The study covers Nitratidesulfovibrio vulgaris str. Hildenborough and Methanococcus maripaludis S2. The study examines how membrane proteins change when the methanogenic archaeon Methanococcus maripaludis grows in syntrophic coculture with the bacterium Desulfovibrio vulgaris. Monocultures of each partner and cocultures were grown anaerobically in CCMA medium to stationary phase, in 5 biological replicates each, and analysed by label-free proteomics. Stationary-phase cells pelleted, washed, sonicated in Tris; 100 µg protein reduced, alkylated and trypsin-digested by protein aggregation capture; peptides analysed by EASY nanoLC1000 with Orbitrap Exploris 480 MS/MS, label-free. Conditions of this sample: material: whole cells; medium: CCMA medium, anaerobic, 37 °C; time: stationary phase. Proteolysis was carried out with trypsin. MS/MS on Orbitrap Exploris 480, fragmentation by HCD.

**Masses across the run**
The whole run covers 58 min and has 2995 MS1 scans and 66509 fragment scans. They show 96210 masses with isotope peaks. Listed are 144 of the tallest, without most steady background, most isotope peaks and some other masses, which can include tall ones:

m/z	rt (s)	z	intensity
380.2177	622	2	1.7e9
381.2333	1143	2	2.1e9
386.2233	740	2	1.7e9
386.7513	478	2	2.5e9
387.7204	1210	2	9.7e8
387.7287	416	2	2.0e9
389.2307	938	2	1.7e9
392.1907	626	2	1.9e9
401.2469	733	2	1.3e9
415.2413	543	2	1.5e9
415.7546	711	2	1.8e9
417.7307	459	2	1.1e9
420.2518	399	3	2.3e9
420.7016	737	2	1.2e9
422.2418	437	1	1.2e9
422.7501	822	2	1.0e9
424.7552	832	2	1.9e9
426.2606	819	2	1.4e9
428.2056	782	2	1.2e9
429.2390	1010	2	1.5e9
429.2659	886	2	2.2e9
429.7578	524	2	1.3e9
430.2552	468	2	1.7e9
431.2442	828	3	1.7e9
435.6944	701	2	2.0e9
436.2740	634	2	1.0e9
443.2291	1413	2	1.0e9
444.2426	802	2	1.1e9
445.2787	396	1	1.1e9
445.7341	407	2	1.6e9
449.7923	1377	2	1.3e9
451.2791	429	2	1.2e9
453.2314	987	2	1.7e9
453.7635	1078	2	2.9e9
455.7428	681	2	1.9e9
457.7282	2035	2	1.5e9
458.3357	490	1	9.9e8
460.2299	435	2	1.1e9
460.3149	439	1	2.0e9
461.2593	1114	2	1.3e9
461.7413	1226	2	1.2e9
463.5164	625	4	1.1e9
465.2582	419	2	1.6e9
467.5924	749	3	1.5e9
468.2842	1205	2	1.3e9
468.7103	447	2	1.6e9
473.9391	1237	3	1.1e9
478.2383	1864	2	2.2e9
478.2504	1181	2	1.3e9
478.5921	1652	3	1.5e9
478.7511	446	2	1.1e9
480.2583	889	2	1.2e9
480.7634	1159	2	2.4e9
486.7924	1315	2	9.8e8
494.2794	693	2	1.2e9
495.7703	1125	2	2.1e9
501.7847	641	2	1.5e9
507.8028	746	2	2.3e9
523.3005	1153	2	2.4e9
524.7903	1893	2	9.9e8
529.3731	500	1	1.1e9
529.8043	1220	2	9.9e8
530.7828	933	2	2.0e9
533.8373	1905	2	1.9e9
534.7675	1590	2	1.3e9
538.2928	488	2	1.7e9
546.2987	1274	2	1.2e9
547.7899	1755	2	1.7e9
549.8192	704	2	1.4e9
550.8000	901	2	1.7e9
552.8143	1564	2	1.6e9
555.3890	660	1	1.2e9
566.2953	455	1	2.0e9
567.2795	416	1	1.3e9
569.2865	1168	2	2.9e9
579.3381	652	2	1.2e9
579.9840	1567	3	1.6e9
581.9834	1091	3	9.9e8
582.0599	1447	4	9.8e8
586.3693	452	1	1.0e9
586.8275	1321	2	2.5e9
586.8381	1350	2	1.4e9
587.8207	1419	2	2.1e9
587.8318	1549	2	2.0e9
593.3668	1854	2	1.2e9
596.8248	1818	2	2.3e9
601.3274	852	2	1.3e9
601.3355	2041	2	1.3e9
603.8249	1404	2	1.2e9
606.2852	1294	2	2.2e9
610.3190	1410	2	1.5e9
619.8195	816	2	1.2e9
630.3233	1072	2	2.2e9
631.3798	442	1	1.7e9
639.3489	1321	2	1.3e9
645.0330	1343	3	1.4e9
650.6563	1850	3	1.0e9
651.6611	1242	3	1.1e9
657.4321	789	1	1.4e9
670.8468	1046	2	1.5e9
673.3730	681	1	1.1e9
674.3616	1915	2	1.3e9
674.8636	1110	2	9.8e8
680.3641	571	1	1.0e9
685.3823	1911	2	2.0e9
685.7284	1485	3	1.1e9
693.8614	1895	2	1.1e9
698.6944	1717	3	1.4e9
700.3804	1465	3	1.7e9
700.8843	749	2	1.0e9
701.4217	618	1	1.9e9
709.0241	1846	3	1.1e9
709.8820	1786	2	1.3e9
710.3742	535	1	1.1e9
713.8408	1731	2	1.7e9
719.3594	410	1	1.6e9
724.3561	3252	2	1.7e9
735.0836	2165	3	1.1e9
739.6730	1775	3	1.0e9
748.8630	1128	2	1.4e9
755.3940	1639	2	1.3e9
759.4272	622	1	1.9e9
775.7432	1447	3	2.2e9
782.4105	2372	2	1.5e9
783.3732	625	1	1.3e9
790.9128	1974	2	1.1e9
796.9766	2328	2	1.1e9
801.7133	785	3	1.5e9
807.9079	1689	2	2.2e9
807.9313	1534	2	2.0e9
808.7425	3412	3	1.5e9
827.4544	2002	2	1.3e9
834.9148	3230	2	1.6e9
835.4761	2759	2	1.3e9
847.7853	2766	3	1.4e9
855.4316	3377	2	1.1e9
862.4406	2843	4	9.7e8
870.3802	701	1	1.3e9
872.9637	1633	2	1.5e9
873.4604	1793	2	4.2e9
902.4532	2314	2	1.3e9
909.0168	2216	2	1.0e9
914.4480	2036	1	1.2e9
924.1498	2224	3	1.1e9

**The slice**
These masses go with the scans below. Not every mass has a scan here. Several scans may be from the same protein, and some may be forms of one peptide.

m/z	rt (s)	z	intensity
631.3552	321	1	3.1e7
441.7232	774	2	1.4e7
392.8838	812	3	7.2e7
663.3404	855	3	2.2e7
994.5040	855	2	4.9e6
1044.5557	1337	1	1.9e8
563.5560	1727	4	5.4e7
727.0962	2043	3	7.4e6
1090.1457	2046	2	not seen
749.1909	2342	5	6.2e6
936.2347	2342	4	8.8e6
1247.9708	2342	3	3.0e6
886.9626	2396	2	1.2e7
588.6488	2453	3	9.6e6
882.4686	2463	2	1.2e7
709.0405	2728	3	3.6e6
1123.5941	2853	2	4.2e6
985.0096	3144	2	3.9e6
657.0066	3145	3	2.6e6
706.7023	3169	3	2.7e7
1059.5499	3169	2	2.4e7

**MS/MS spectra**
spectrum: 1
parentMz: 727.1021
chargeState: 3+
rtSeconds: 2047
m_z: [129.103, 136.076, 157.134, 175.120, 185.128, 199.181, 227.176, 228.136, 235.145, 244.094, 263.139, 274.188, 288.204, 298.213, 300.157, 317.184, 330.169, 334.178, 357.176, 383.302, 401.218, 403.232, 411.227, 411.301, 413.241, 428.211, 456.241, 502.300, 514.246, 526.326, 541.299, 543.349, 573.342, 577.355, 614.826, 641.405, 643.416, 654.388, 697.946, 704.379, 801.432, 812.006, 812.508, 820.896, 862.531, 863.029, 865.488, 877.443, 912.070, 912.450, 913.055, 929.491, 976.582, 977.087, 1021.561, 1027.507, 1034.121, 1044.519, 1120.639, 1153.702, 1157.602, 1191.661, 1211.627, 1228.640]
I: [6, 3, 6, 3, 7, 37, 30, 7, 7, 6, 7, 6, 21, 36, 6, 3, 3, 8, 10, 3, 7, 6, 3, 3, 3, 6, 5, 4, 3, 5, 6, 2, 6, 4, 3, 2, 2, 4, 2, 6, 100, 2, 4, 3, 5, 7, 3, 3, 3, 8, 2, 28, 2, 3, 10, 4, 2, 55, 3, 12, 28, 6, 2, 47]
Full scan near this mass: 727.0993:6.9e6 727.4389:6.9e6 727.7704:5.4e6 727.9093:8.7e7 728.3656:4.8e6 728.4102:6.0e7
Suggested sequence: LNEVTLDLKPQTALGVVVAAK
Confidence: 90%
Protein: Phosphoribosylamine--glycine ligase (purD, Q72ET0, Nitratidesulfovibrio vulgaris)
Fragment ions: 129.10 is y1-H2O | 228.14 is b2 | 357.18 is b3 | 456.24 is b4 | 577.36 is y12++ | 641.41 is y13++ | 643.42 is y7 | 697.95 is y14++ | 812.01 is y16++ | 812.51 is y16++ 13C | 862.53 is y17++ | 863.03 is y17++ 13C | 912.07 is y18++ | 976.58 is y19++ | 977.09 is y19++ 13C | 1153.70 is y12
Looks chimeric with: LIALDQPMAVDLR, charge 2, m/z 727.90; its peaks: 175.12 is y1 | 227.18 is b2 | 288.20 is y2 | 298.21 is b3 | 403.23 is y3 | 411.30 is b4 | 502.30 is y4 | 526.33 is b5 | 573.34 is y5 | 654.39 is b6 | 704.38 is y6 | 801.43 is y7 | 929.49 is y8 | 1044.52 is y9 | 1157.60 is y10 | 1228.64 is y11

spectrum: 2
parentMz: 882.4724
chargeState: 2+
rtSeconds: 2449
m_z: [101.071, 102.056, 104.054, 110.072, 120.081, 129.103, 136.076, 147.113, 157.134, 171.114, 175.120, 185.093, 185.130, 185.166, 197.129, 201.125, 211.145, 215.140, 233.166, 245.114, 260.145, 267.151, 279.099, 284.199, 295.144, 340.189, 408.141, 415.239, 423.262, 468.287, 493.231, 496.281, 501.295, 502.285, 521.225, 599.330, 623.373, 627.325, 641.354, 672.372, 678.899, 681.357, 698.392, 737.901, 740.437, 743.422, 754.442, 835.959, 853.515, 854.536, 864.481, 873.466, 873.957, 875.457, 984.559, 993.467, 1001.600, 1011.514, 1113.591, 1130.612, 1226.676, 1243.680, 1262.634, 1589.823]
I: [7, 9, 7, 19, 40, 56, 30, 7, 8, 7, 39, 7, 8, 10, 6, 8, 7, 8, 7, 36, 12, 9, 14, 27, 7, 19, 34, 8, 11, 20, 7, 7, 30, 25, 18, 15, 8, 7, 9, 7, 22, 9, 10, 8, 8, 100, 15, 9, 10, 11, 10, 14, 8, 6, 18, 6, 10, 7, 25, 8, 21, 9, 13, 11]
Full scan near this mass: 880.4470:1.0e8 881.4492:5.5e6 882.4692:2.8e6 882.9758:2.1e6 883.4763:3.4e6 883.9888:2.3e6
Suggested sequence: YDEIIEMVIRPVMR
Confidence: 99%
Protein: Phosphoribosylamine--glycine ligase (purD, Q72ET0, Nitratidesulfovibrio vulgaris)
Fragment ions: 102.06 is imm. E | 104.05 is imm. M | 136.08 is imm. Y | 175.12 is y1 | 197.13 is int PV | 279.10 is b2 | 408.14 is b3 | 493.23 is a4 | 501.30 is y8++ | 502.29 is y4 | 521.23 is b4 | 641.35 is y5-NH3 | 678.90 is y11++ | 743.42 is y12++ | 754.44 is y6-NH3 | 853.52 is y7-NH3 | 873.47 is parent-H2O++ | 873.96 is parent-NH3++ | 984.56 is y8-NH3 | 993.47 is b8 | 1113.59 is y9-NH3 | 1130.61 is y9 | 1226.68 is y10-NH3 | 1262.63 is b10 | 1589.82 is b13

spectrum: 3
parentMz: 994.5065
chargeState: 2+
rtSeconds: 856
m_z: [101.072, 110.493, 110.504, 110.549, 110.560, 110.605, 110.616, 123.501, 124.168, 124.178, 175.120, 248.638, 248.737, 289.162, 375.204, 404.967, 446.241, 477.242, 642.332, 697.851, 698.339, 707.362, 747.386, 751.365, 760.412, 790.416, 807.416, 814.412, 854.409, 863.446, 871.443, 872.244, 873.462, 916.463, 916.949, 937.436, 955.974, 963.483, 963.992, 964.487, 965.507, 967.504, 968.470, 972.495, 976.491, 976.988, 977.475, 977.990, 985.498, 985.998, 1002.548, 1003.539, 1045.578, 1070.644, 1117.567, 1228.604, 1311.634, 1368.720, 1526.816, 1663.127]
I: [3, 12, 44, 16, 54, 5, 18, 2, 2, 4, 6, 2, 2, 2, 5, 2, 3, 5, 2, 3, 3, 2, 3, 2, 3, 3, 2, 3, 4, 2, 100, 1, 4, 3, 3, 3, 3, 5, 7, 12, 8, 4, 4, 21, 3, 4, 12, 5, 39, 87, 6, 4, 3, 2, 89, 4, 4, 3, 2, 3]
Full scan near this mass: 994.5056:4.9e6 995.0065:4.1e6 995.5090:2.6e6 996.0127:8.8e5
Suggested sequence: VFQAGTRLEDGHTVSTGGR
Confidence: 99%
Protein: Phosphoribosylamine--glycine ligase (purD, Q72ET0, Nitratidesulfovibrio vulgaris)
Fragment ions: 101.07 is imm. Q | 175.12 is y1 | 289.16 is y3 | 375.20 is b3 | 446.24 is b4 | 477.24 is y5 | 697.85 is b13-H2O++ | 698.34 is b13-NH3++ | 747.39 is b14-H2O++ | 760.41 is b7 | 807.42 is y16++ | 814.41 is y8 | 854.41 is y9-NH3 | 871.44 is y9 | 968.47 is y10-H2O | 985.50 is parent-H2O++ | 986.00 is parent-NH3++ | 1002.55 is b9 | 1117.57 is b10 | 1228.60 is y12 | 1311.63 is b12

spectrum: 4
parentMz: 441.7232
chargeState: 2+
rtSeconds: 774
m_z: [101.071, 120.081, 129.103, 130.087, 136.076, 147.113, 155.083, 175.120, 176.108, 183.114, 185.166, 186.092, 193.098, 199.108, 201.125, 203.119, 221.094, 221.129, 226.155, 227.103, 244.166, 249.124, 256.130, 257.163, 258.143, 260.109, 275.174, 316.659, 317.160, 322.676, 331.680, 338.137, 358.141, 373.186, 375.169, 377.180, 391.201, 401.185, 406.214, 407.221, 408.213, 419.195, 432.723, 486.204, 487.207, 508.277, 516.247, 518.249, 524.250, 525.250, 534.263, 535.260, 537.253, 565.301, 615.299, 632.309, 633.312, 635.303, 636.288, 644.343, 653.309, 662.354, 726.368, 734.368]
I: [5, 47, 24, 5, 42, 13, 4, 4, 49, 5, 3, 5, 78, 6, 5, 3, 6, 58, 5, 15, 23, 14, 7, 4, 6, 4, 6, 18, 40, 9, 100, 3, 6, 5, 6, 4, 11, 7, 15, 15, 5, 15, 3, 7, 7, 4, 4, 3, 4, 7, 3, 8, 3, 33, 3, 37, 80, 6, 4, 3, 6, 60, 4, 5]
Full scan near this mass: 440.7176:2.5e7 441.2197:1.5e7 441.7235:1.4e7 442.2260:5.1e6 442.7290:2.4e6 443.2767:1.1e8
Suggested sequence: GYPGTYPK
Confidence: 99%
Protein: Phosphoribosylamine--glycine ligase (purD, Q72ET0, Nitratidesulfovibrio vulgaris)
Fragment ions: 129.10 is y1-H2O | 130.09 is y1-NH3 | 136.08 is imm. Y | 147.11 is y1 | 193.10 is a2 | 221.09 is b2 | 226.16 is y2-H2O | 244.17 is y2 | 256.13 is int PGT | 322.68 is y6-H2O++ | 331.68 is y6++ | 375.17 is b4 | 419.20 is int YPGT | 432.72 is parent-H2O++ | 508.28 is y4 | 516.25 is int PGTYP | 565.30 is y5 | 644.34 is y6-H2O | 662.35 is y6

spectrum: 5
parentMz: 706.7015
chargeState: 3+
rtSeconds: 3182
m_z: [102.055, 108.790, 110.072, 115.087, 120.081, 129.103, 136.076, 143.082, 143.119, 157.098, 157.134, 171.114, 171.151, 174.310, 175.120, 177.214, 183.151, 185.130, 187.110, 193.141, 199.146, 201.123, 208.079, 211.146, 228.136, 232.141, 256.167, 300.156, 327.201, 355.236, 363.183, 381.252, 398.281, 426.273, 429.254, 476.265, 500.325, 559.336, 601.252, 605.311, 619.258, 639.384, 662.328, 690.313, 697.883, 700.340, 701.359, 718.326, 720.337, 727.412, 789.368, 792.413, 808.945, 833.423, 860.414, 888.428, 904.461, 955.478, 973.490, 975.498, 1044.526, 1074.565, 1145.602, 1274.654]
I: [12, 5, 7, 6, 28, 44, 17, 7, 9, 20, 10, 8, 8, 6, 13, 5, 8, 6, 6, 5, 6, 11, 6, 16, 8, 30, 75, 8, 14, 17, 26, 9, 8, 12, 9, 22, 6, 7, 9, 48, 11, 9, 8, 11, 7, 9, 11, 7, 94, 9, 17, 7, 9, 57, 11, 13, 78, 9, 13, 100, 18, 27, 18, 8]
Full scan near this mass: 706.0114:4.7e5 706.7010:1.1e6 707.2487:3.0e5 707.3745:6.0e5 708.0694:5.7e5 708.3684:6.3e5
Suggested sequence: GVVVASTTEEAVAALDEIMGR
Confidence: 99%
Protein: Phosphoribosylamine--glycine ligase (purD, Q72ET0, Nitratidesulfovibrio vulgaris)
Fragment ions: 102.06 is imm. E | 115.09 is int AA-CO | 129.10 is a2 | 143.08 is int AA | 143.12 is int VA-CO | 157.10 is b2 | 157.13 is int AL-CO | 171.11 is int VA | 171.15 is int VV-CO | 175.12 is y1 | 185.13 is int AL | 199.15 is int VV | 232.14 is y2 | 256.17 is b3 | 300.16 is int EAV | 355.24 is b4 | 363.18 is y3 | 398.28 is a5 | 426.27 is b5 | 476.27 is y4 | 605.31 is y5 | 720.34 is y6 | 833.42 is y7 | 904.46 is y8 | 955.48 is b10-H2O | 973.49 is b10 | 975.50 is y9 | 1044.53 is b11 | 1074.57 is y10 | 1145.60 is y11 | 1274.65 is y12

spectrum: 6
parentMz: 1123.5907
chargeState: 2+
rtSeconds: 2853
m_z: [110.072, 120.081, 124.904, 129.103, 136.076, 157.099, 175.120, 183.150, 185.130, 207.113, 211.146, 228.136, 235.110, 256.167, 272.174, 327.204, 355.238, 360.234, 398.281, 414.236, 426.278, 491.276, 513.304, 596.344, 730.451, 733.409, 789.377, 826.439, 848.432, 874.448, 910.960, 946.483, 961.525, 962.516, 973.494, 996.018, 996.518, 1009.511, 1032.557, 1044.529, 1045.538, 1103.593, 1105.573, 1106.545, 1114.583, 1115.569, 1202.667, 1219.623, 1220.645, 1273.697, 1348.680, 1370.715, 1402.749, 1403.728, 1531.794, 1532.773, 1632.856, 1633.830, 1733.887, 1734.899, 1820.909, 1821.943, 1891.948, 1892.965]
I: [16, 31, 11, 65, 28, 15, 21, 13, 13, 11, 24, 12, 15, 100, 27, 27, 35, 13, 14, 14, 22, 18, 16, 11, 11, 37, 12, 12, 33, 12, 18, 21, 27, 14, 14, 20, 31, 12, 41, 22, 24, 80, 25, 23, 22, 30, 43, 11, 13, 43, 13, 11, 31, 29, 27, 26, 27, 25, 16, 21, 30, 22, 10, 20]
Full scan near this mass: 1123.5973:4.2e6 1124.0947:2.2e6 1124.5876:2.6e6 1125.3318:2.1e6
Against scan 5, this peptide measures about 128.08 Da heavier. The peaks in common include that scan's b2, b3, b4, b5, b10 and b11. Moved by the same mass: scan 5's y2 to 360.23 (y3 here), y3 to 491.28 (y4 here), y5 to 733.41 (y6 here), y6 to 848.43 (y7 here), y7 to 961.53 (y8 here).
Suggested sequence: GVVVASTTEEAVAALDEIMGRK
Confidence: 99%
Protein: Phosphoribosylamine--glycine ligase (purD, Q72ET0, Nitratidesulfovibrio vulgaris)
Fragment ions: 129.10 is a2 | 157.10 is b2 | 185.13 is int AL | 256.17 is b3 | 355.24 is b4 | 360.23 is y3 | 398.28 is a5 | 426.28 is b5 | 491.28 is y4 | 513.30 is b6 | 596.34 is b7-H2O | 733.41 is y6 | 826.44 is b9-H2O | 848.43 is y7 | 910.96 is y17++ | 946.48 is y18++ | 961.53 is y8 | 973.49 is b10 | 996.02 is y19++ | 996.52 is y19++ 13C | 1032.56 is y9 | 1044.53 is b11 | 1045.54 is y20++ | 1103.59 is y10 | 1114.58 is parent-H2O++ | 1202.67 is y11 | 1273.70 is y12 | 1402.75 is y13 | 1531.79 is y14 | 1632.86 is y15 | 1733.89 is y16 | 1734.90 is y16 13C | 1820.91 is y17 | 1891.95 is y18 | 1892.97 is y18 13C

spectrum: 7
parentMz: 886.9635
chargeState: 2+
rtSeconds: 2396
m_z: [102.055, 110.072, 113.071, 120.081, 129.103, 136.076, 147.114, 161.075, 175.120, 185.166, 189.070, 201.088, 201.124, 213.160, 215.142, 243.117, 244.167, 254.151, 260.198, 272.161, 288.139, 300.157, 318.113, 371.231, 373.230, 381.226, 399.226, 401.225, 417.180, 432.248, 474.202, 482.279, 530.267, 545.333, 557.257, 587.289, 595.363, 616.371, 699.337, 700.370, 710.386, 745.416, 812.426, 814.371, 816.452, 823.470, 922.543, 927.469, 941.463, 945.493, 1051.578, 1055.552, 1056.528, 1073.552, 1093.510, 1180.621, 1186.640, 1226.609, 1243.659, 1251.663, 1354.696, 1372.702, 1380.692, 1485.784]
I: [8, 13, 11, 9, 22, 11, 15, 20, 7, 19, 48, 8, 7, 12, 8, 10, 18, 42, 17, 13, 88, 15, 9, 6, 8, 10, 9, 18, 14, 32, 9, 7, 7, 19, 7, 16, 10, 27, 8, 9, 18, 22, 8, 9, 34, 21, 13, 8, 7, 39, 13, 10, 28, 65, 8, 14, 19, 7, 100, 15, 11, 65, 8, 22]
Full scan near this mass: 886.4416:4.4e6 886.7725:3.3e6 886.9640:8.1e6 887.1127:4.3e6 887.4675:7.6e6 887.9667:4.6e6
Suggested sequence: GMVIEGIQEAEALGDIK
Confidence: 99%
Protein: Phosphoribosylamine--glycine ligase (purD, Q72ET0, Nitratidesulfovibrio vulgaris)
Fragment ions: 102.06 is imm. E | 129.10 is y1-H2O | 147.11 is y1 | 161.08 is a2 | 185.17 is int VI-CO | 189.07 is b2 | 201.09 is int EA | 213.16 is int VI | 260.20 is y2 | 288.14 is b3 | 300.16 is int IEG | 373.23 is a4 | 399.23 is int VIEG | 401.23 is b4 | 432.25 is y4 | 530.27 is b5 | 545.33 is y5 | 587.29 is b6 | 616.37 is y6 | 700.37 is b7 | 745.42 is y7 | 816.45 is y8 | 945.49 is y9 | 1055.55 is y10-H2O | 1056.53 is y10-NH3 | 1073.55 is y10 | 1186.64 is y11 | 1243.66 is y12 | 1354.70 is y13-H2O | 1372.70 is y13 | 1380.69 is b14-H2O | 1485.78 is y14
Looks chimeric with: ASLVNNYDLTDAEAEEVLDLTHPK, charge 3, m/z 886.44; its peaks: 244.17 is y2 | 272.16 is b3 | 371.23 is b4 | 381.23 is y3 | 595.36 is y5 | 710.39 is y6 | 823.47 is y7 | 922.54 is y8 | 1051.58 is y9 | 1180.62 is y10 | 1251.66 is y11

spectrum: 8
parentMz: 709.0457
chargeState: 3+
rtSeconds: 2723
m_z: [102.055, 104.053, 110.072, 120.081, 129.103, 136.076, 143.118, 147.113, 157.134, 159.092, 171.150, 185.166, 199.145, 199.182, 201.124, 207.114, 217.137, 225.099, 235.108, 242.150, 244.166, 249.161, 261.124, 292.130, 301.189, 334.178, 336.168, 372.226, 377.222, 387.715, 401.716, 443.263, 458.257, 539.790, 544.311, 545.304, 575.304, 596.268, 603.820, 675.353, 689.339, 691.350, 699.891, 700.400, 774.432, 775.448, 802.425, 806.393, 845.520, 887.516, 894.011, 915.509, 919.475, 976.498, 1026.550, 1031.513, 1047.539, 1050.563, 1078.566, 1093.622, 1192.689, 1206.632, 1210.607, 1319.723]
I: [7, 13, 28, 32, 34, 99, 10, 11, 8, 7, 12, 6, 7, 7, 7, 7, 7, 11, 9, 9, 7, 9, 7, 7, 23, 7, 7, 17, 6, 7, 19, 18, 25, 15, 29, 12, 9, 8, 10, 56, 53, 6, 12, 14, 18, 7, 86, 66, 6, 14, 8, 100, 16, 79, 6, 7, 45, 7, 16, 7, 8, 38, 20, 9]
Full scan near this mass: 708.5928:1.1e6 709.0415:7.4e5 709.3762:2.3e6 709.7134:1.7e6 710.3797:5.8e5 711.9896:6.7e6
Suggested sequence: RGSPFSGILYAGLMMTAAGPK
Confidence: 90%
Protein: Phosphoribosylamine--glycine ligase (purD, Q72ET0, Nitratidesulfovibrio vulgaris)
Fragment ions: 104.05 is imm. M | 120.08 is imm. F | 129.10 is y1-H2O | 136.08 is imm. Y | 147.11 is y1 | 207.11 is int FS-CO | 235.11 is int FS | 242.15 is int AGL | 244.17 is y2 | 292.13 is int FSG | 301.19 is y3 | 336.17 is b7-H2O++ | 372.23 is y4 | 401.72 is b8++ | 443.26 is y5 | 458.26 is b9++ | 539.79 is b10++ | 544.31 is y6 | 575.30 is b11++ | 603.82 is b12++ | 675.35 is y7 | 689.34 is b7 | 774.43 is a8 | 802.43 is b8 | 806.39 is y8 | 887.52 is a9 | 915.51 is b9 | 919.48 is y9 | 976.50 is y10 | 1047.54 is y11 | 1078.57 is b10 | 1206.63 is b12 | 1210.61 is y12 | 1319.72 is b13

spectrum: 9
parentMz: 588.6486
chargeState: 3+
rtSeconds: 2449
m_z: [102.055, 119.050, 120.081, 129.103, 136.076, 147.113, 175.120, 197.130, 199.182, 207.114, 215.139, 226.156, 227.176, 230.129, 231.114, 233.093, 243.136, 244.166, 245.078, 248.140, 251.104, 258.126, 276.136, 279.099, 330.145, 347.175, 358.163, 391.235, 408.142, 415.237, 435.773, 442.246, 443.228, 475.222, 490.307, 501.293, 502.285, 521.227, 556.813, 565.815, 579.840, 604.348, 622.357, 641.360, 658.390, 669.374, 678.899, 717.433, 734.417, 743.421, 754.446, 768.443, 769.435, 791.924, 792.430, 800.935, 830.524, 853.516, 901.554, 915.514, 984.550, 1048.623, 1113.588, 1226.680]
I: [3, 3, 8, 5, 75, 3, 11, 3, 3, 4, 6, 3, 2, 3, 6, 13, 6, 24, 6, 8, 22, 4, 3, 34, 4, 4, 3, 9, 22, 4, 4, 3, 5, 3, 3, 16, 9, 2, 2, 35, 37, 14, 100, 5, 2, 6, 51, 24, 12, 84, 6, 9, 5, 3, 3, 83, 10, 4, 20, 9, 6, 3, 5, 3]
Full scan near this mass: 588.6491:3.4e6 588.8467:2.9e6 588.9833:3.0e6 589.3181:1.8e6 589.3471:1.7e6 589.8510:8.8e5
Same neutral mass as scan 2, at another charge and at about the same time. Shared peaks include that scan's b2, b3, b4, y1, y4, y8++, y11++ and y12++.
Suggested sequence: YDEIIEMVIRPVMR
Confidence: 99%
Protein: Phosphoribosylamine--glycine ligase (purD, Q72ET0, Nitratidesulfovibrio vulgaris)
Fragment ions: 102.06 is imm. E | 136.08 is imm. Y | 175.12 is y1 | 197.13 is int PV | 199.18 is int II-CO | 215.14 is int EI-CO | 227.18 is int II | 243.14 is int EI | 245.08 is int DE | 251.10 is a2 | 279.10 is b2 | 358.16 is int DEI | 408.14 is b3 | 435.77 is y7++ | 501.29 is y8++ | 502.29 is y4 | 521.23 is b4 | 556.81 is y9-H2O++ | 565.82 is y9++ | 622.36 is y10++ | 641.36 is y5-NH3 | 658.39 is y5 | 678.90 is y11++ | 734.42 is y12-H2O++ | 743.42 is y12++ | 754.45 is y6-NH3 | 791.92 is y13-H2O++ | 792.43 is y13-H2O++ 13C | 800.94 is y13++ | 853.52 is y7-NH3 | 984.55 is y8-NH3 | 1113.59 is y9-NH3 | 1226.68 is y10-NH3
Looks chimeric with: QFALLNVFPK, charge 2, m/z 588.85; its peaks: 147.11 is y1 | 244.17 is y2 | 276.14 is b2 | 347.18 is b3 | 391.24 is y3 | 490.31 is y4 | 604.35 is y5 | 717.43 is y6 | 901.55 is y8 | 1048.62 is y9

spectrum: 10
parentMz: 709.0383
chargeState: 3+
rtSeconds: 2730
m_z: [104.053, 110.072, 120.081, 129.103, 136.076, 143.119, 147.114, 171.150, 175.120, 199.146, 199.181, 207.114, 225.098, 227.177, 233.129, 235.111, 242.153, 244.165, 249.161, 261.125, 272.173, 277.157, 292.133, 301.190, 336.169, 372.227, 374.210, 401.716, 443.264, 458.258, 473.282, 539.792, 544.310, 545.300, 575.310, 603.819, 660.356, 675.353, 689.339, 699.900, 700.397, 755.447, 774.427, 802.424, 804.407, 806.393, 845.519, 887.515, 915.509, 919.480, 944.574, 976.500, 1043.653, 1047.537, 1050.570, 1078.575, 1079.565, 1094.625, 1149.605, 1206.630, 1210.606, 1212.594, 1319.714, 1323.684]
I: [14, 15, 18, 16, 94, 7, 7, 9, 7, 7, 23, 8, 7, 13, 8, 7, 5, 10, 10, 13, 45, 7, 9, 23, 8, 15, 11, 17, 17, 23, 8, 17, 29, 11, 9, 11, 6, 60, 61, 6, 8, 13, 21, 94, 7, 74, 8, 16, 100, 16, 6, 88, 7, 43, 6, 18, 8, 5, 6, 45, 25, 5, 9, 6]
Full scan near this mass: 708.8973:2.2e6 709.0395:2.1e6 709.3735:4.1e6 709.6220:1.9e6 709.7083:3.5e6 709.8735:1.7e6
Same precursor as scan 8 and at about the same time. Shared peaks include scan 8's y5, y6, y7, y8, y9, y10, y11 and y12.
Suggested sequence: RGSPFSGILYAGLMMTAAGPK
Confidence: 99%
Protein: Phosphoribosylamine--glycine ligase (purD, Q72ET0, Nitratidesulfovibrio vulgaris)
Fragment ions: 104.05 is imm. M | 120.08 is imm. F | 129.10 is y1-H2O | 136.08 is imm. Y | 147.11 is y1 | 199.18 is int IL-CO | 207.11 is int FS-CO | 227.18 is int IL | 235.11 is int FS | 242.15 is int AGL | 244.17 is y2 | 249.16 is int LY-CO | 277.16 is int LY | 292.13 is int FSG | 301.19 is y3 | 336.17 is b7-H2O++ | 372.23 is y4 | 401.72 is b8++ | 443.26 is y5 | 458.26 is b9++ | 539.79 is b10++ | 544.31 is y6 | 575.31 is b11++ | 603.82 is b12++ | 660.36 is b13++ | 675.35 is y7 | 689.34 is b7 | 774.43 is a8 | 802.42 is b8 | 806.39 is y8 | 887.52 is a9 | 915.51 is b9 | 919.48 is y9 | 976.50 is y10 | 1047.54 is y11 | 1078.58 is b10 | 1149.61 is b11 | 1206.63 is b12 | 1210.61 is y12 | 1319.71 is b13 | 1323.68 is y13

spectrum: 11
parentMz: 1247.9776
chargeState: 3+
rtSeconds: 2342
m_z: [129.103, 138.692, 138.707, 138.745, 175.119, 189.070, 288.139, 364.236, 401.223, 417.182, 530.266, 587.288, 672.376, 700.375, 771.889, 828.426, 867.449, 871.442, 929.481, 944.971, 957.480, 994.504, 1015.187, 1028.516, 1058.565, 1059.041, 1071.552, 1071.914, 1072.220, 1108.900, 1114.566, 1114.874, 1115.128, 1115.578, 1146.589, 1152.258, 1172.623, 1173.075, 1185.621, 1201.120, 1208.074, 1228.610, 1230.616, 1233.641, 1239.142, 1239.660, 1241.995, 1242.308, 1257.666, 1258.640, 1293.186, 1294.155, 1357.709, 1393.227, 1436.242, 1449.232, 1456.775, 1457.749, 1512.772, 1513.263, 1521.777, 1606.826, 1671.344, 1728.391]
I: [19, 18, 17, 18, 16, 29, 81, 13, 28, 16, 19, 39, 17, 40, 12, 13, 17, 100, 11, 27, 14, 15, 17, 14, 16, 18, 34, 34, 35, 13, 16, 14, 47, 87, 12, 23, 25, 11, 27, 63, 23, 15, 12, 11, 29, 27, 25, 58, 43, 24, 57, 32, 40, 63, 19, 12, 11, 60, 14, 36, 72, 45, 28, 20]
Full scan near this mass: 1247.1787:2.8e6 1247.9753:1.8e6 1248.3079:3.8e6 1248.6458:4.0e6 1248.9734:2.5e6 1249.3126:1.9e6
Relative to scan 7, the neutral mass is about 1969.00 Da heavier. The peaks in common include scan 7's b2, b3, b4, b5, b6 and b7.
Suggested sequence: GMVIEGIQEAEALGDIKVFQAGTRLEDGHTVSTGGR
Confidence: 99%
Protein: Phosphoribosylamine--glycine ligase (purD, Q72ET0, Nitratidesulfovibrio vulgaris)
Fragment ions: 175.12 is y1 | 189.07 is b2 | 288.14 is b3 | 401.22 is b4 | 530.27 is b5 | 587.29 is b6 | 672.38 is a7 | 700.38 is b7 | 771.89 is y15++ | 828.43 is b8 | 871.44 is y9 | 929.48 is a9 | 944.97 is y18++ | 957.48 is b9 | 994.50 is y19++ | 1028.52 is b10 | 1058.57 is y20++ | 1152.26 is y33+++ | 1172.62 is y22++ | 1201.12 is y23++ | 1228.61 is b12 | 1242.31 is parent-NH3+++ | 1257.67 is b24++ | 1293.19 is y25++ | 1357.71 is y26++ | 1393.23 is y27++ | 1436.24 is b27++ | 1449.23 is y28-NH3++ | 1457.75 is y28++ | 1512.77 is y29-H2O++ | 1513.26 is y29-NH3++ | 1521.78 is y29++ | 1606.83 is y31++ | 1671.34 is y32++

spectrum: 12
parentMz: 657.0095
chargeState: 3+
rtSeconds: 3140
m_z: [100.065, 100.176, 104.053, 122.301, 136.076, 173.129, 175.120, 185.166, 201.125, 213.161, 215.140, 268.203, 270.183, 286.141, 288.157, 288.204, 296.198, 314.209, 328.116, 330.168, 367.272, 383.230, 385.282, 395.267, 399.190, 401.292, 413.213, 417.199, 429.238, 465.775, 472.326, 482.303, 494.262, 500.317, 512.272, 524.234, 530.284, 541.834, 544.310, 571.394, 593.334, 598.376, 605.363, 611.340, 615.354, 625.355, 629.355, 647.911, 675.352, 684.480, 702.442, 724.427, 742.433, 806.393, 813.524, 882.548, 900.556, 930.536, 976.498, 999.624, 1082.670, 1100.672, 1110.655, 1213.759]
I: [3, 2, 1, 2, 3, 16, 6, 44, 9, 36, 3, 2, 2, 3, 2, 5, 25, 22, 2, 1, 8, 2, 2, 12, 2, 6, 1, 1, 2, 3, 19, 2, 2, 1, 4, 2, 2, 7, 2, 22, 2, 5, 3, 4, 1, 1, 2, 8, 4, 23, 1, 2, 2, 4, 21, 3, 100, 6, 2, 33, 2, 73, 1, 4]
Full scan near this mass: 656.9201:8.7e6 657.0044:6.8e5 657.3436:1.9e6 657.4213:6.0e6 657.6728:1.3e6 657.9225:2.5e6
Compared with scan 10, this peptide measures about 156.09 Da lighter. Shared peaks include scan 10's y6, y7, y8 and y10.
Suggested sequence: GSPFSGILYAGLMMTAAGPK
Confidence: 60%
Protein: Phosphoribosylamine--glycine ligase (purD, Q72ET0, Nitratidesulfovibrio vulgaris), if the peptide is right
Fragment ions: 104.05 is imm. M | 136.08 is imm. Y | 544.31 is y6 | 675.35 is y7 | 806.39 is y8 | 976.50 is y10
Looks chimeric with: VLTVSELVALLR, charge 2, m/z 656.92; its peaks: 175.12 is y1 | 213.16 is b2 | 288.20 is y2 | 314.21 is b3 | 472.33 is y4 | 571.39 is y5 | 629.36 is b6 | 684.48 is y6 | 742.43 is b7 | 813.52 is y7 | 900.56 is y8 | 999.62 is y9 | 1100.67 is y10 | 1213.76 is y11

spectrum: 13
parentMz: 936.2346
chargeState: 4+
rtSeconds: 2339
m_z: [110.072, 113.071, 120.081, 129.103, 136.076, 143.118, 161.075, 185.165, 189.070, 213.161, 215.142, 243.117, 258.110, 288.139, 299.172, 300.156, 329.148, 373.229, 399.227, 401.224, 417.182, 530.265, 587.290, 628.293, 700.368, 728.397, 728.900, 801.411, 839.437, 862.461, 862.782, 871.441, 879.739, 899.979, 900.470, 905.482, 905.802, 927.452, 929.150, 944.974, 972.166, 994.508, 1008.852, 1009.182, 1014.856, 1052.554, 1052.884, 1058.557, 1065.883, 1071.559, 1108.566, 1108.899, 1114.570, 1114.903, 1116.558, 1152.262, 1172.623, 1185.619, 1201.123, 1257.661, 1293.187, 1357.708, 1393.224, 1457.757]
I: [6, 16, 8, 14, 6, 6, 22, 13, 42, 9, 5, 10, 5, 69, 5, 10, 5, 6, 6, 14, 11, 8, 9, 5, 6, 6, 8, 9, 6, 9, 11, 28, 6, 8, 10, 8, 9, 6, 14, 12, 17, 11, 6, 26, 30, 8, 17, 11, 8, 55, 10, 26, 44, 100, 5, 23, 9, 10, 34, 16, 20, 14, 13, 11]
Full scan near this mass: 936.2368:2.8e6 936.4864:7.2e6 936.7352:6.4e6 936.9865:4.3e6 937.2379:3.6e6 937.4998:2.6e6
The same neutral mass as scan 11, at another charge and at about the same time. The peaks in common include that scan's y20++, y22++, y23++, y25++, y26++, y27++, y28++ and y33+++.
Suggested sequence: GMVIEGIQEAEALGDIKVFQAGTRLEDGHTVSTGGR
Confidence: 90%
Protein: Phosphoribosylamine--glycine ligase (purD, Q72ET0, Nitratidesulfovibrio vulgaris)
Fragment ions: 110.07 is imm. H | 120.08 is imm. F | 161.08 is a2 | 185.17 is int VI-CO | 189.07 is b2 | 213.16 is int VI | 258.11 is int QE | 288.14 is b3 | 299.17 is int GIQ | 300.16 is int IEG | 329.15 is int QEA | 373.23 is a4 | 399.23 is int VIEG | 401.22 is b4 | 530.27 is b5 | 587.29 is b6 | 700.37 is b7 | 862.46 is y25+++ | 871.44 is y9 | 905.48 is y26+++ | 929.15 is y27+++ | 944.97 is y18++ | 972.17 is y28+++ | 994.51 is y19++ | 1014.86 is y29+++ | 1052.55 is y30+++ | 1052.88 is y30+++ 13C | 1058.56 is y20++ | 1071.56 is y31+++ | 1114.57 is y32+++ | 1114.90 is y32+++ 13C | 1152.26 is y33+++ | 1172.62 is y22++ | 1201.12 is y23++ | 1257.66 is b24++ | 1293.19 is y25++ | 1357.71 is y26++ | 1393.22 is y27++ | 1457.76 is y28++

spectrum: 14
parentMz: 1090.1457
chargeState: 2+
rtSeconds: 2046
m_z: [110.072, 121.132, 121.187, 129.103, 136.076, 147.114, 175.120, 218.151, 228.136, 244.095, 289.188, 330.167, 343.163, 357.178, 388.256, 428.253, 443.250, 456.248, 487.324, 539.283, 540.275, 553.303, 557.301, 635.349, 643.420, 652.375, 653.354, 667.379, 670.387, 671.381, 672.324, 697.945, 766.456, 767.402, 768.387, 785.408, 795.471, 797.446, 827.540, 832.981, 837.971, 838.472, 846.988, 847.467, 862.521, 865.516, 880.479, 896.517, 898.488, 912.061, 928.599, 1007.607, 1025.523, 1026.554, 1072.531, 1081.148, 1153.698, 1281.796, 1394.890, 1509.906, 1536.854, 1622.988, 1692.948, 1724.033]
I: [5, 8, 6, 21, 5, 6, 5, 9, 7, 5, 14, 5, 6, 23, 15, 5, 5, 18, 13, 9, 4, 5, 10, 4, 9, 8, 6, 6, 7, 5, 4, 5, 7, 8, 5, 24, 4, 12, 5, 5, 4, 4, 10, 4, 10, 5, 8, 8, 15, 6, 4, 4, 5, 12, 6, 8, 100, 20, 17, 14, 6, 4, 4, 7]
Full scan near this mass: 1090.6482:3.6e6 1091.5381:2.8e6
The same neutral mass as scan 1, in a different charge state and at about the same time. Recurring here: that scan's b2, b3, b4, y7, y12, y14++, y17++ and y18++.
Suggested sequence: LNEVTLDLKPQTALGVVVAAK
Confidence: 99%
Protein: Phosphoribosylamine--glycine ligase (purD, Q72ET0, Nitratidesulfovibrio vulgaris)
Fragment ions: 129.10 is y1-H2O | 147.11 is y1 | 218.15 is y2 | 228.14 is b2 | 244.10 is int NE | 289.19 is y3 | 330.17 is int EVT | 343.16 is int NEV | 357.18 is b3 | 388.26 is y4 | 428.25 is a4 | 443.25 is int EVTL | 456.25 is b4 | 487.32 is y5 | 539.28 is b5-H2O | 540.28 is b5-NH3 | 557.30 is b5 | 643.42 is y7 | 652.38 is b6-H2O | 653.35 is b6-NH3 | 670.39 is b6 | 697.95 is y14++ | 767.40 is b7-H2O | 768.39 is b7-NH3 | 785.41 is b7 | 797.45 is b15++ | 827.54 is y9 | 837.97 is b16-H2O++ | 838.47 is b16-NH3++ | 846.99 is b16++ | 862.52 is y17++ | 880.48 is b8-H2O | 896.52 is b17++ | 898.49 is b8 | 912.06 is y18++ | 928.60 is y10 | 1081.15 is parent-H2O++ | 1153.70 is y12 | 1281.80 is y13 | 1394.89 is y14 | 1509.91 is y15 | 1536.85 is b14 | 1622.99 is y16 | 1692.95 is b16 | 1724.03 is y17

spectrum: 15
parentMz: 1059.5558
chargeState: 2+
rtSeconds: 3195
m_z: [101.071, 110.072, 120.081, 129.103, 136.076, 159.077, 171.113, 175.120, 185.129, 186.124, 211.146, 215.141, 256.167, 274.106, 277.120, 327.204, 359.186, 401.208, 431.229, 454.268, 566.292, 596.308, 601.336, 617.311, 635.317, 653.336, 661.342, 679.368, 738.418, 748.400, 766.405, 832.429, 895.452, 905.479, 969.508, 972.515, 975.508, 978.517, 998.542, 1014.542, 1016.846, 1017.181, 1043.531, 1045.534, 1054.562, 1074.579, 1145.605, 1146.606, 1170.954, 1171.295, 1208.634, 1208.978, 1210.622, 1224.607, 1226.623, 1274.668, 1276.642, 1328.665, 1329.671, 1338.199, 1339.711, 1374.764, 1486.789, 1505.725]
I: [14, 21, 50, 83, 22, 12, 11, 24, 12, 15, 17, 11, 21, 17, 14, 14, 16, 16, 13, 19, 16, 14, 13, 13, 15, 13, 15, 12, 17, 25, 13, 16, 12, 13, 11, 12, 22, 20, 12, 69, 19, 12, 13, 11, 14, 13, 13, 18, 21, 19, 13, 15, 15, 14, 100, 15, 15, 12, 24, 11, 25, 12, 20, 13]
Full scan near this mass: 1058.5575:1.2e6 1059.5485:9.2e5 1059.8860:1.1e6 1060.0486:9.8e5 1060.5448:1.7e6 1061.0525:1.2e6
The same neutral mass as scan 5, in a different charge state and at about the same time. Shared peaks include scan 5's b3, y1 and y11.
Suggested sequence: GVVVASTTEEAVAALDEIMGR
Confidence: 85%
Next best: ALAPQDM[Oxidation]SGTRVMVTLGPTR selected as M+1, 5%
The evidence is split between these peptides.
Protein: Phosphoribosylamine--glycine ligase (purD, Q72ET0, Nitratidesulfovibrio vulgaris)
Fragment ions under the best match: 129.10 is a2 | 175.12 is y1 | 256.17 is b3 | 1145.61 is y11 | 1146.61 is y11 13C

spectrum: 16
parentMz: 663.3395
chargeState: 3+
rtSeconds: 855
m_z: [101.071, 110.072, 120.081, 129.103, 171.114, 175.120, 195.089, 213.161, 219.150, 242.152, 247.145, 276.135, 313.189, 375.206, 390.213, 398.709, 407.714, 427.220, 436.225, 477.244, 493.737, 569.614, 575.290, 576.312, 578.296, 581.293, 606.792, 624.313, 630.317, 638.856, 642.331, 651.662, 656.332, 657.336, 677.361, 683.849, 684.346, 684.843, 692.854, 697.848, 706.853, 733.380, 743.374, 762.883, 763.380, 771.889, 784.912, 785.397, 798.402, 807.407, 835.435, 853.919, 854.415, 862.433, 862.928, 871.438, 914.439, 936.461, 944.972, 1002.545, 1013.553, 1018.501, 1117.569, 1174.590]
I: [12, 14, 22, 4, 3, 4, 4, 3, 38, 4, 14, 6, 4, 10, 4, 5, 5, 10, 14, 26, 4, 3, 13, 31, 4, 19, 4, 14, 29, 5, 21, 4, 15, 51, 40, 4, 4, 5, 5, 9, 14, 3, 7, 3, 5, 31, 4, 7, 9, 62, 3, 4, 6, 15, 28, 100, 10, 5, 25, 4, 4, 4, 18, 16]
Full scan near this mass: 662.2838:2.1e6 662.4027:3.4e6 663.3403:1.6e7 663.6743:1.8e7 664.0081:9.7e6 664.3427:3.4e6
Same neutral mass as scan 3, at another charge and at about the same time. Shared peaks include that scan's b3, b9, b10, y1, y5, y9 and y16++.
Suggested sequence: VFQAGTRLEDGHTVSTGGR
Confidence: 99%
Protein: Phosphoribosylamine--glycine ligase (purD, Q72ET0, Nitratidesulfovibrio vulgaris)
Fragment ions: 101.07 is imm. Q | 110.07 is imm. H | 120.08 is imm. F | 175.12 is y1 | 195.09 is int GH | 219.15 is a2 | 247.15 is b2 | 276.14 is int FQ | 375.21 is b3 | 390.21 is y4 | 398.71 is y8-H2O++ | 407.71 is y8++ | 427.22 is y9-H2O++ | 436.23 is y9++ | 477.24 is y5 | 493.74 is y10++ | 576.31 is y6 | 581.29 is y17+++ | 630.32 is y18+++ | 656.33 is b12++ | 657.34 is parent-H2O+++ | 677.36 is y7 | 683.85 is y13-H2O++ | 684.35 is y13-NH3++ | 684.84 is y13-NH3++ 13C | 692.85 is y13++ | 697.85 is b13-H2O++ | 706.85 is b13++ | 743.37 is y14++ | 762.88 is y15-H2O++ | 763.38 is y15-NH3++ | 771.89 is y15++ | 798.40 is y16-H2O++ | 807.41 is y16++ | 854.42 is y9-NH3 | 862.43 is y17-H2O++ | 862.93 is y17-NH3++ | 871.44 is y9 | 936.46 is y18-NH3++ | 944.97 is y18++ | 1002.55 is b9 | 1117.57 is b10 | 1174.59 is b11

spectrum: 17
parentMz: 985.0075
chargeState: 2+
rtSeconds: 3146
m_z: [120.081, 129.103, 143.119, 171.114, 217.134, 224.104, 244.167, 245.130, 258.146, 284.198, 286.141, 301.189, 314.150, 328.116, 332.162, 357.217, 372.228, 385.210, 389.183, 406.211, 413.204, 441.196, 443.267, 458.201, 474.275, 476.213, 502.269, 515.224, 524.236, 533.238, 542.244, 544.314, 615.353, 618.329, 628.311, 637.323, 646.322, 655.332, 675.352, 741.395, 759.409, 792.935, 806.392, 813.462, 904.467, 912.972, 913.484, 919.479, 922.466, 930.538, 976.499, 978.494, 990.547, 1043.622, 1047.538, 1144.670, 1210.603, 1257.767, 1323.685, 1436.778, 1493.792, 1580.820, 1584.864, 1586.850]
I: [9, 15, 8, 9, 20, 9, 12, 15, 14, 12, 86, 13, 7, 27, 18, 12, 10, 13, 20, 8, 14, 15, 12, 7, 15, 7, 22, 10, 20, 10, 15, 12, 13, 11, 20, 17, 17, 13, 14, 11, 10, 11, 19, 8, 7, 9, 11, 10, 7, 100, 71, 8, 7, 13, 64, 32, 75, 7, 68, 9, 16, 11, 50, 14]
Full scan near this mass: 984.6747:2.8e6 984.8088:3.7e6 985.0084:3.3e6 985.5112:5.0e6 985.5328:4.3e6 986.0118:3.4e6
Against scan 10, the neutral mass is about 156.09 Da lighter. Recurring here: that scan's y6, y7, y8, y9, y10, y11, y12 and y13. Shifted by that mass: scan 10's b7 to 533.24 (b6 here), b8 to 646.32 (b7 here), b9 to 759.41 (b8 here), b10 to 922.47 (b9 here).
Suggested sequence: GSPFSGILYAGLMMTAAGPK
Confidence: 99%
Protein: Phosphoribosylamine--glycine ligase (purD, Q72ET0, Nitratidesulfovibrio vulgaris)
Fragment ions: 120.08 is imm. F | 129.10 is y1-H2O | 143.12 is int GI-CO | 171.11 is int GI | 217.13 is int PF-CO | 224.10 is b3-H2O | 244.17 is y2 | 245.13 is int PF | 258.15 is int SGI | 284.20 is int GIL | 301.19 is y3 | 314.15 is int SPF-H2O | 332.16 is int SPF | 372.23 is y4 | 389.18 is b4 | 443.27 is y5 | 458.20 is b5-H2O | 476.21 is b5 | 502.27 is int PFSGI | 515.22 is b6-H2O | 533.24 is b6 | 544.31 is y6 | 615.35 is int PFSGIL | 618.33 is a7 | 628.31 is b7-H2O | 646.32 is b7 | 675.35 is y7 | 741.40 is b8-H2O | 759.41 is b8 | 806.39 is y8 | 904.47 is b9-H2O | 912.97 is y18++ | 919.48 is y9 | 922.47 is b9 | 976.50 is y10 | 1047.54 is y11 | 1210.60 is y12 | 1323.69 is y13 | 1436.78 is y14 | 1493.79 is y15 | 1580.82 is y16
Looks chimeric with: GDLVPDDITIPMVLETLK, charge 2, m/z 985.04; its peaks: 286.14 is b3 | 385.21 is b4 | 930.54 is y8 | 1043.62 is y9 | 1144.67 is y10 | 1584.86 is y14

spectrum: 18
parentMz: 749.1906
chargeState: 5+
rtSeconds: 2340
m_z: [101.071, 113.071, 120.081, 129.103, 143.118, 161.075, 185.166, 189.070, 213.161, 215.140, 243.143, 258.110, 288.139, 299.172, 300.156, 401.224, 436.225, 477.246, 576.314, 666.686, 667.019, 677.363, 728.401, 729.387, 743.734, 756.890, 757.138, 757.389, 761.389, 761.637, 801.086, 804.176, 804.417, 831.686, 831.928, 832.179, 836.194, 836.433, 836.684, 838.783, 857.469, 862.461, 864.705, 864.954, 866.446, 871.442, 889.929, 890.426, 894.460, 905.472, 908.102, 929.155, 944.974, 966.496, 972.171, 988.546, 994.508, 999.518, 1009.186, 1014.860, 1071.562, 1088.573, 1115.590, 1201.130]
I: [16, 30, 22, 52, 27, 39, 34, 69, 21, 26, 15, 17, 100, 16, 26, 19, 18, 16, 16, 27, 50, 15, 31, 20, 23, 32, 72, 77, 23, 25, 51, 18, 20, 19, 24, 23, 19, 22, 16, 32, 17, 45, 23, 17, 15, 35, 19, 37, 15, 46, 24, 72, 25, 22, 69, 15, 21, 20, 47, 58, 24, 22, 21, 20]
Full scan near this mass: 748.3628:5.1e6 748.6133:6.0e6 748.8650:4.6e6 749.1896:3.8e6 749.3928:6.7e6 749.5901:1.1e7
Same neutral mass as scan 11, at another charge and at about the same time. Shared peaks include that scan's b2, b3, b4, y9, y18++, y19++ and y23++.
Suggested sequence: GMVIEGIQEAEALGDIKVFQAGTRLEDGHTVSTGGR
Confidence: 99%
Protein: Phosphoribosylamine--glycine ligase (purD, Q72ET0, Nitratidesulfovibrio vulgaris)
Fragment ions: 101.07 is imm. Q | 120.08 is imm. F | 161.08 is a2 | 185.17 is int VI-CO | 189.07 is b2 | 213.16 is int VI | 258.11 is int QE | 288.14 is b3 | 299.17 is int GIQ | 300.16 is int IEG | 401.22 is b4 | 436.23 is y9++ | 477.25 is y5 | 576.31 is y6 | 677.36 is y7 | 743.73 is y21+++ | 801.09 is y23+++ | 838.78 is b24+++ | 862.46 is y25+++ | 871.44 is y9 | 905.47 is y26+++ | 929.16 is y27+++ | 944.97 is y18++ | 972.17 is y28+++ | 994.51 is y19++ | 1014.86 is y29+++ | 1071.56 is y31+++ | 1201.13 is y23++

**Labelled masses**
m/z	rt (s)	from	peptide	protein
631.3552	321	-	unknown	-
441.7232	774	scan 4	GYPGTYPK	purD
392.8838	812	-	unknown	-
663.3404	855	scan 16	VFQAGTRLEDGHTVSTGGR	purD
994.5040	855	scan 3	VFQAGTRLEDGHTVSTGGR	purD
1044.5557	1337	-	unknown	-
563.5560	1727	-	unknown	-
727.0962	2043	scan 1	LNEVTLDLKPQTALGVVVAAK	purD
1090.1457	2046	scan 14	LNEVTLDLKPQTALGVVVAAK	purD
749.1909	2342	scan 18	GMVIEGIQEAEALGDIKVFQAGTRLEDGHTVSTGGR	purD
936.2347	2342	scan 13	GMVIEGIQEAEALGDIKVFQAGTRLEDGHTVSTGGR	purD
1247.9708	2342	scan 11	GMVIEGIQEAEALGDIKVFQAGTRLEDGHTVSTGGR	purD
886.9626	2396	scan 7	GMVIEGIQEAEALGDIK	purD
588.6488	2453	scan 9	YDEIIEMVIRPVMR	purD
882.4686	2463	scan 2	YDEIIEMVIRPVMR	purD
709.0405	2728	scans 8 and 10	RGSPFSGILYAGLMMTAAGPK	purD
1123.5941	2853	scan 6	GVVVASTTEEAVAALDEIMGRK	purD
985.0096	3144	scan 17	GSPFSGILYAGLMMTAAGPK	purD
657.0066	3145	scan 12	GSPFSGILYAGLMMTAAGPK (uncertain)	purD, if the peptide is right
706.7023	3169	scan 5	GVVVASTTEEAVAALDEIMGR	purD
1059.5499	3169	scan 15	GVVVASTTEEAVAALDEIMGR	purD

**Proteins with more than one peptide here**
- Scans 1, 2, 3, 4, 5, 6, 7, 8, 9, 10, 11, 13, 14, 15, 16, 17 and 18: 10 peptides of Phosphoribosylamine--glycine ligase (purD, Q72ET0, Nitratidesulfovibrio vulgaris). These scans cover residues 152-173, 242-255, 260-280 and 316-380 of its 424 residues. Scan 12 may belong here too.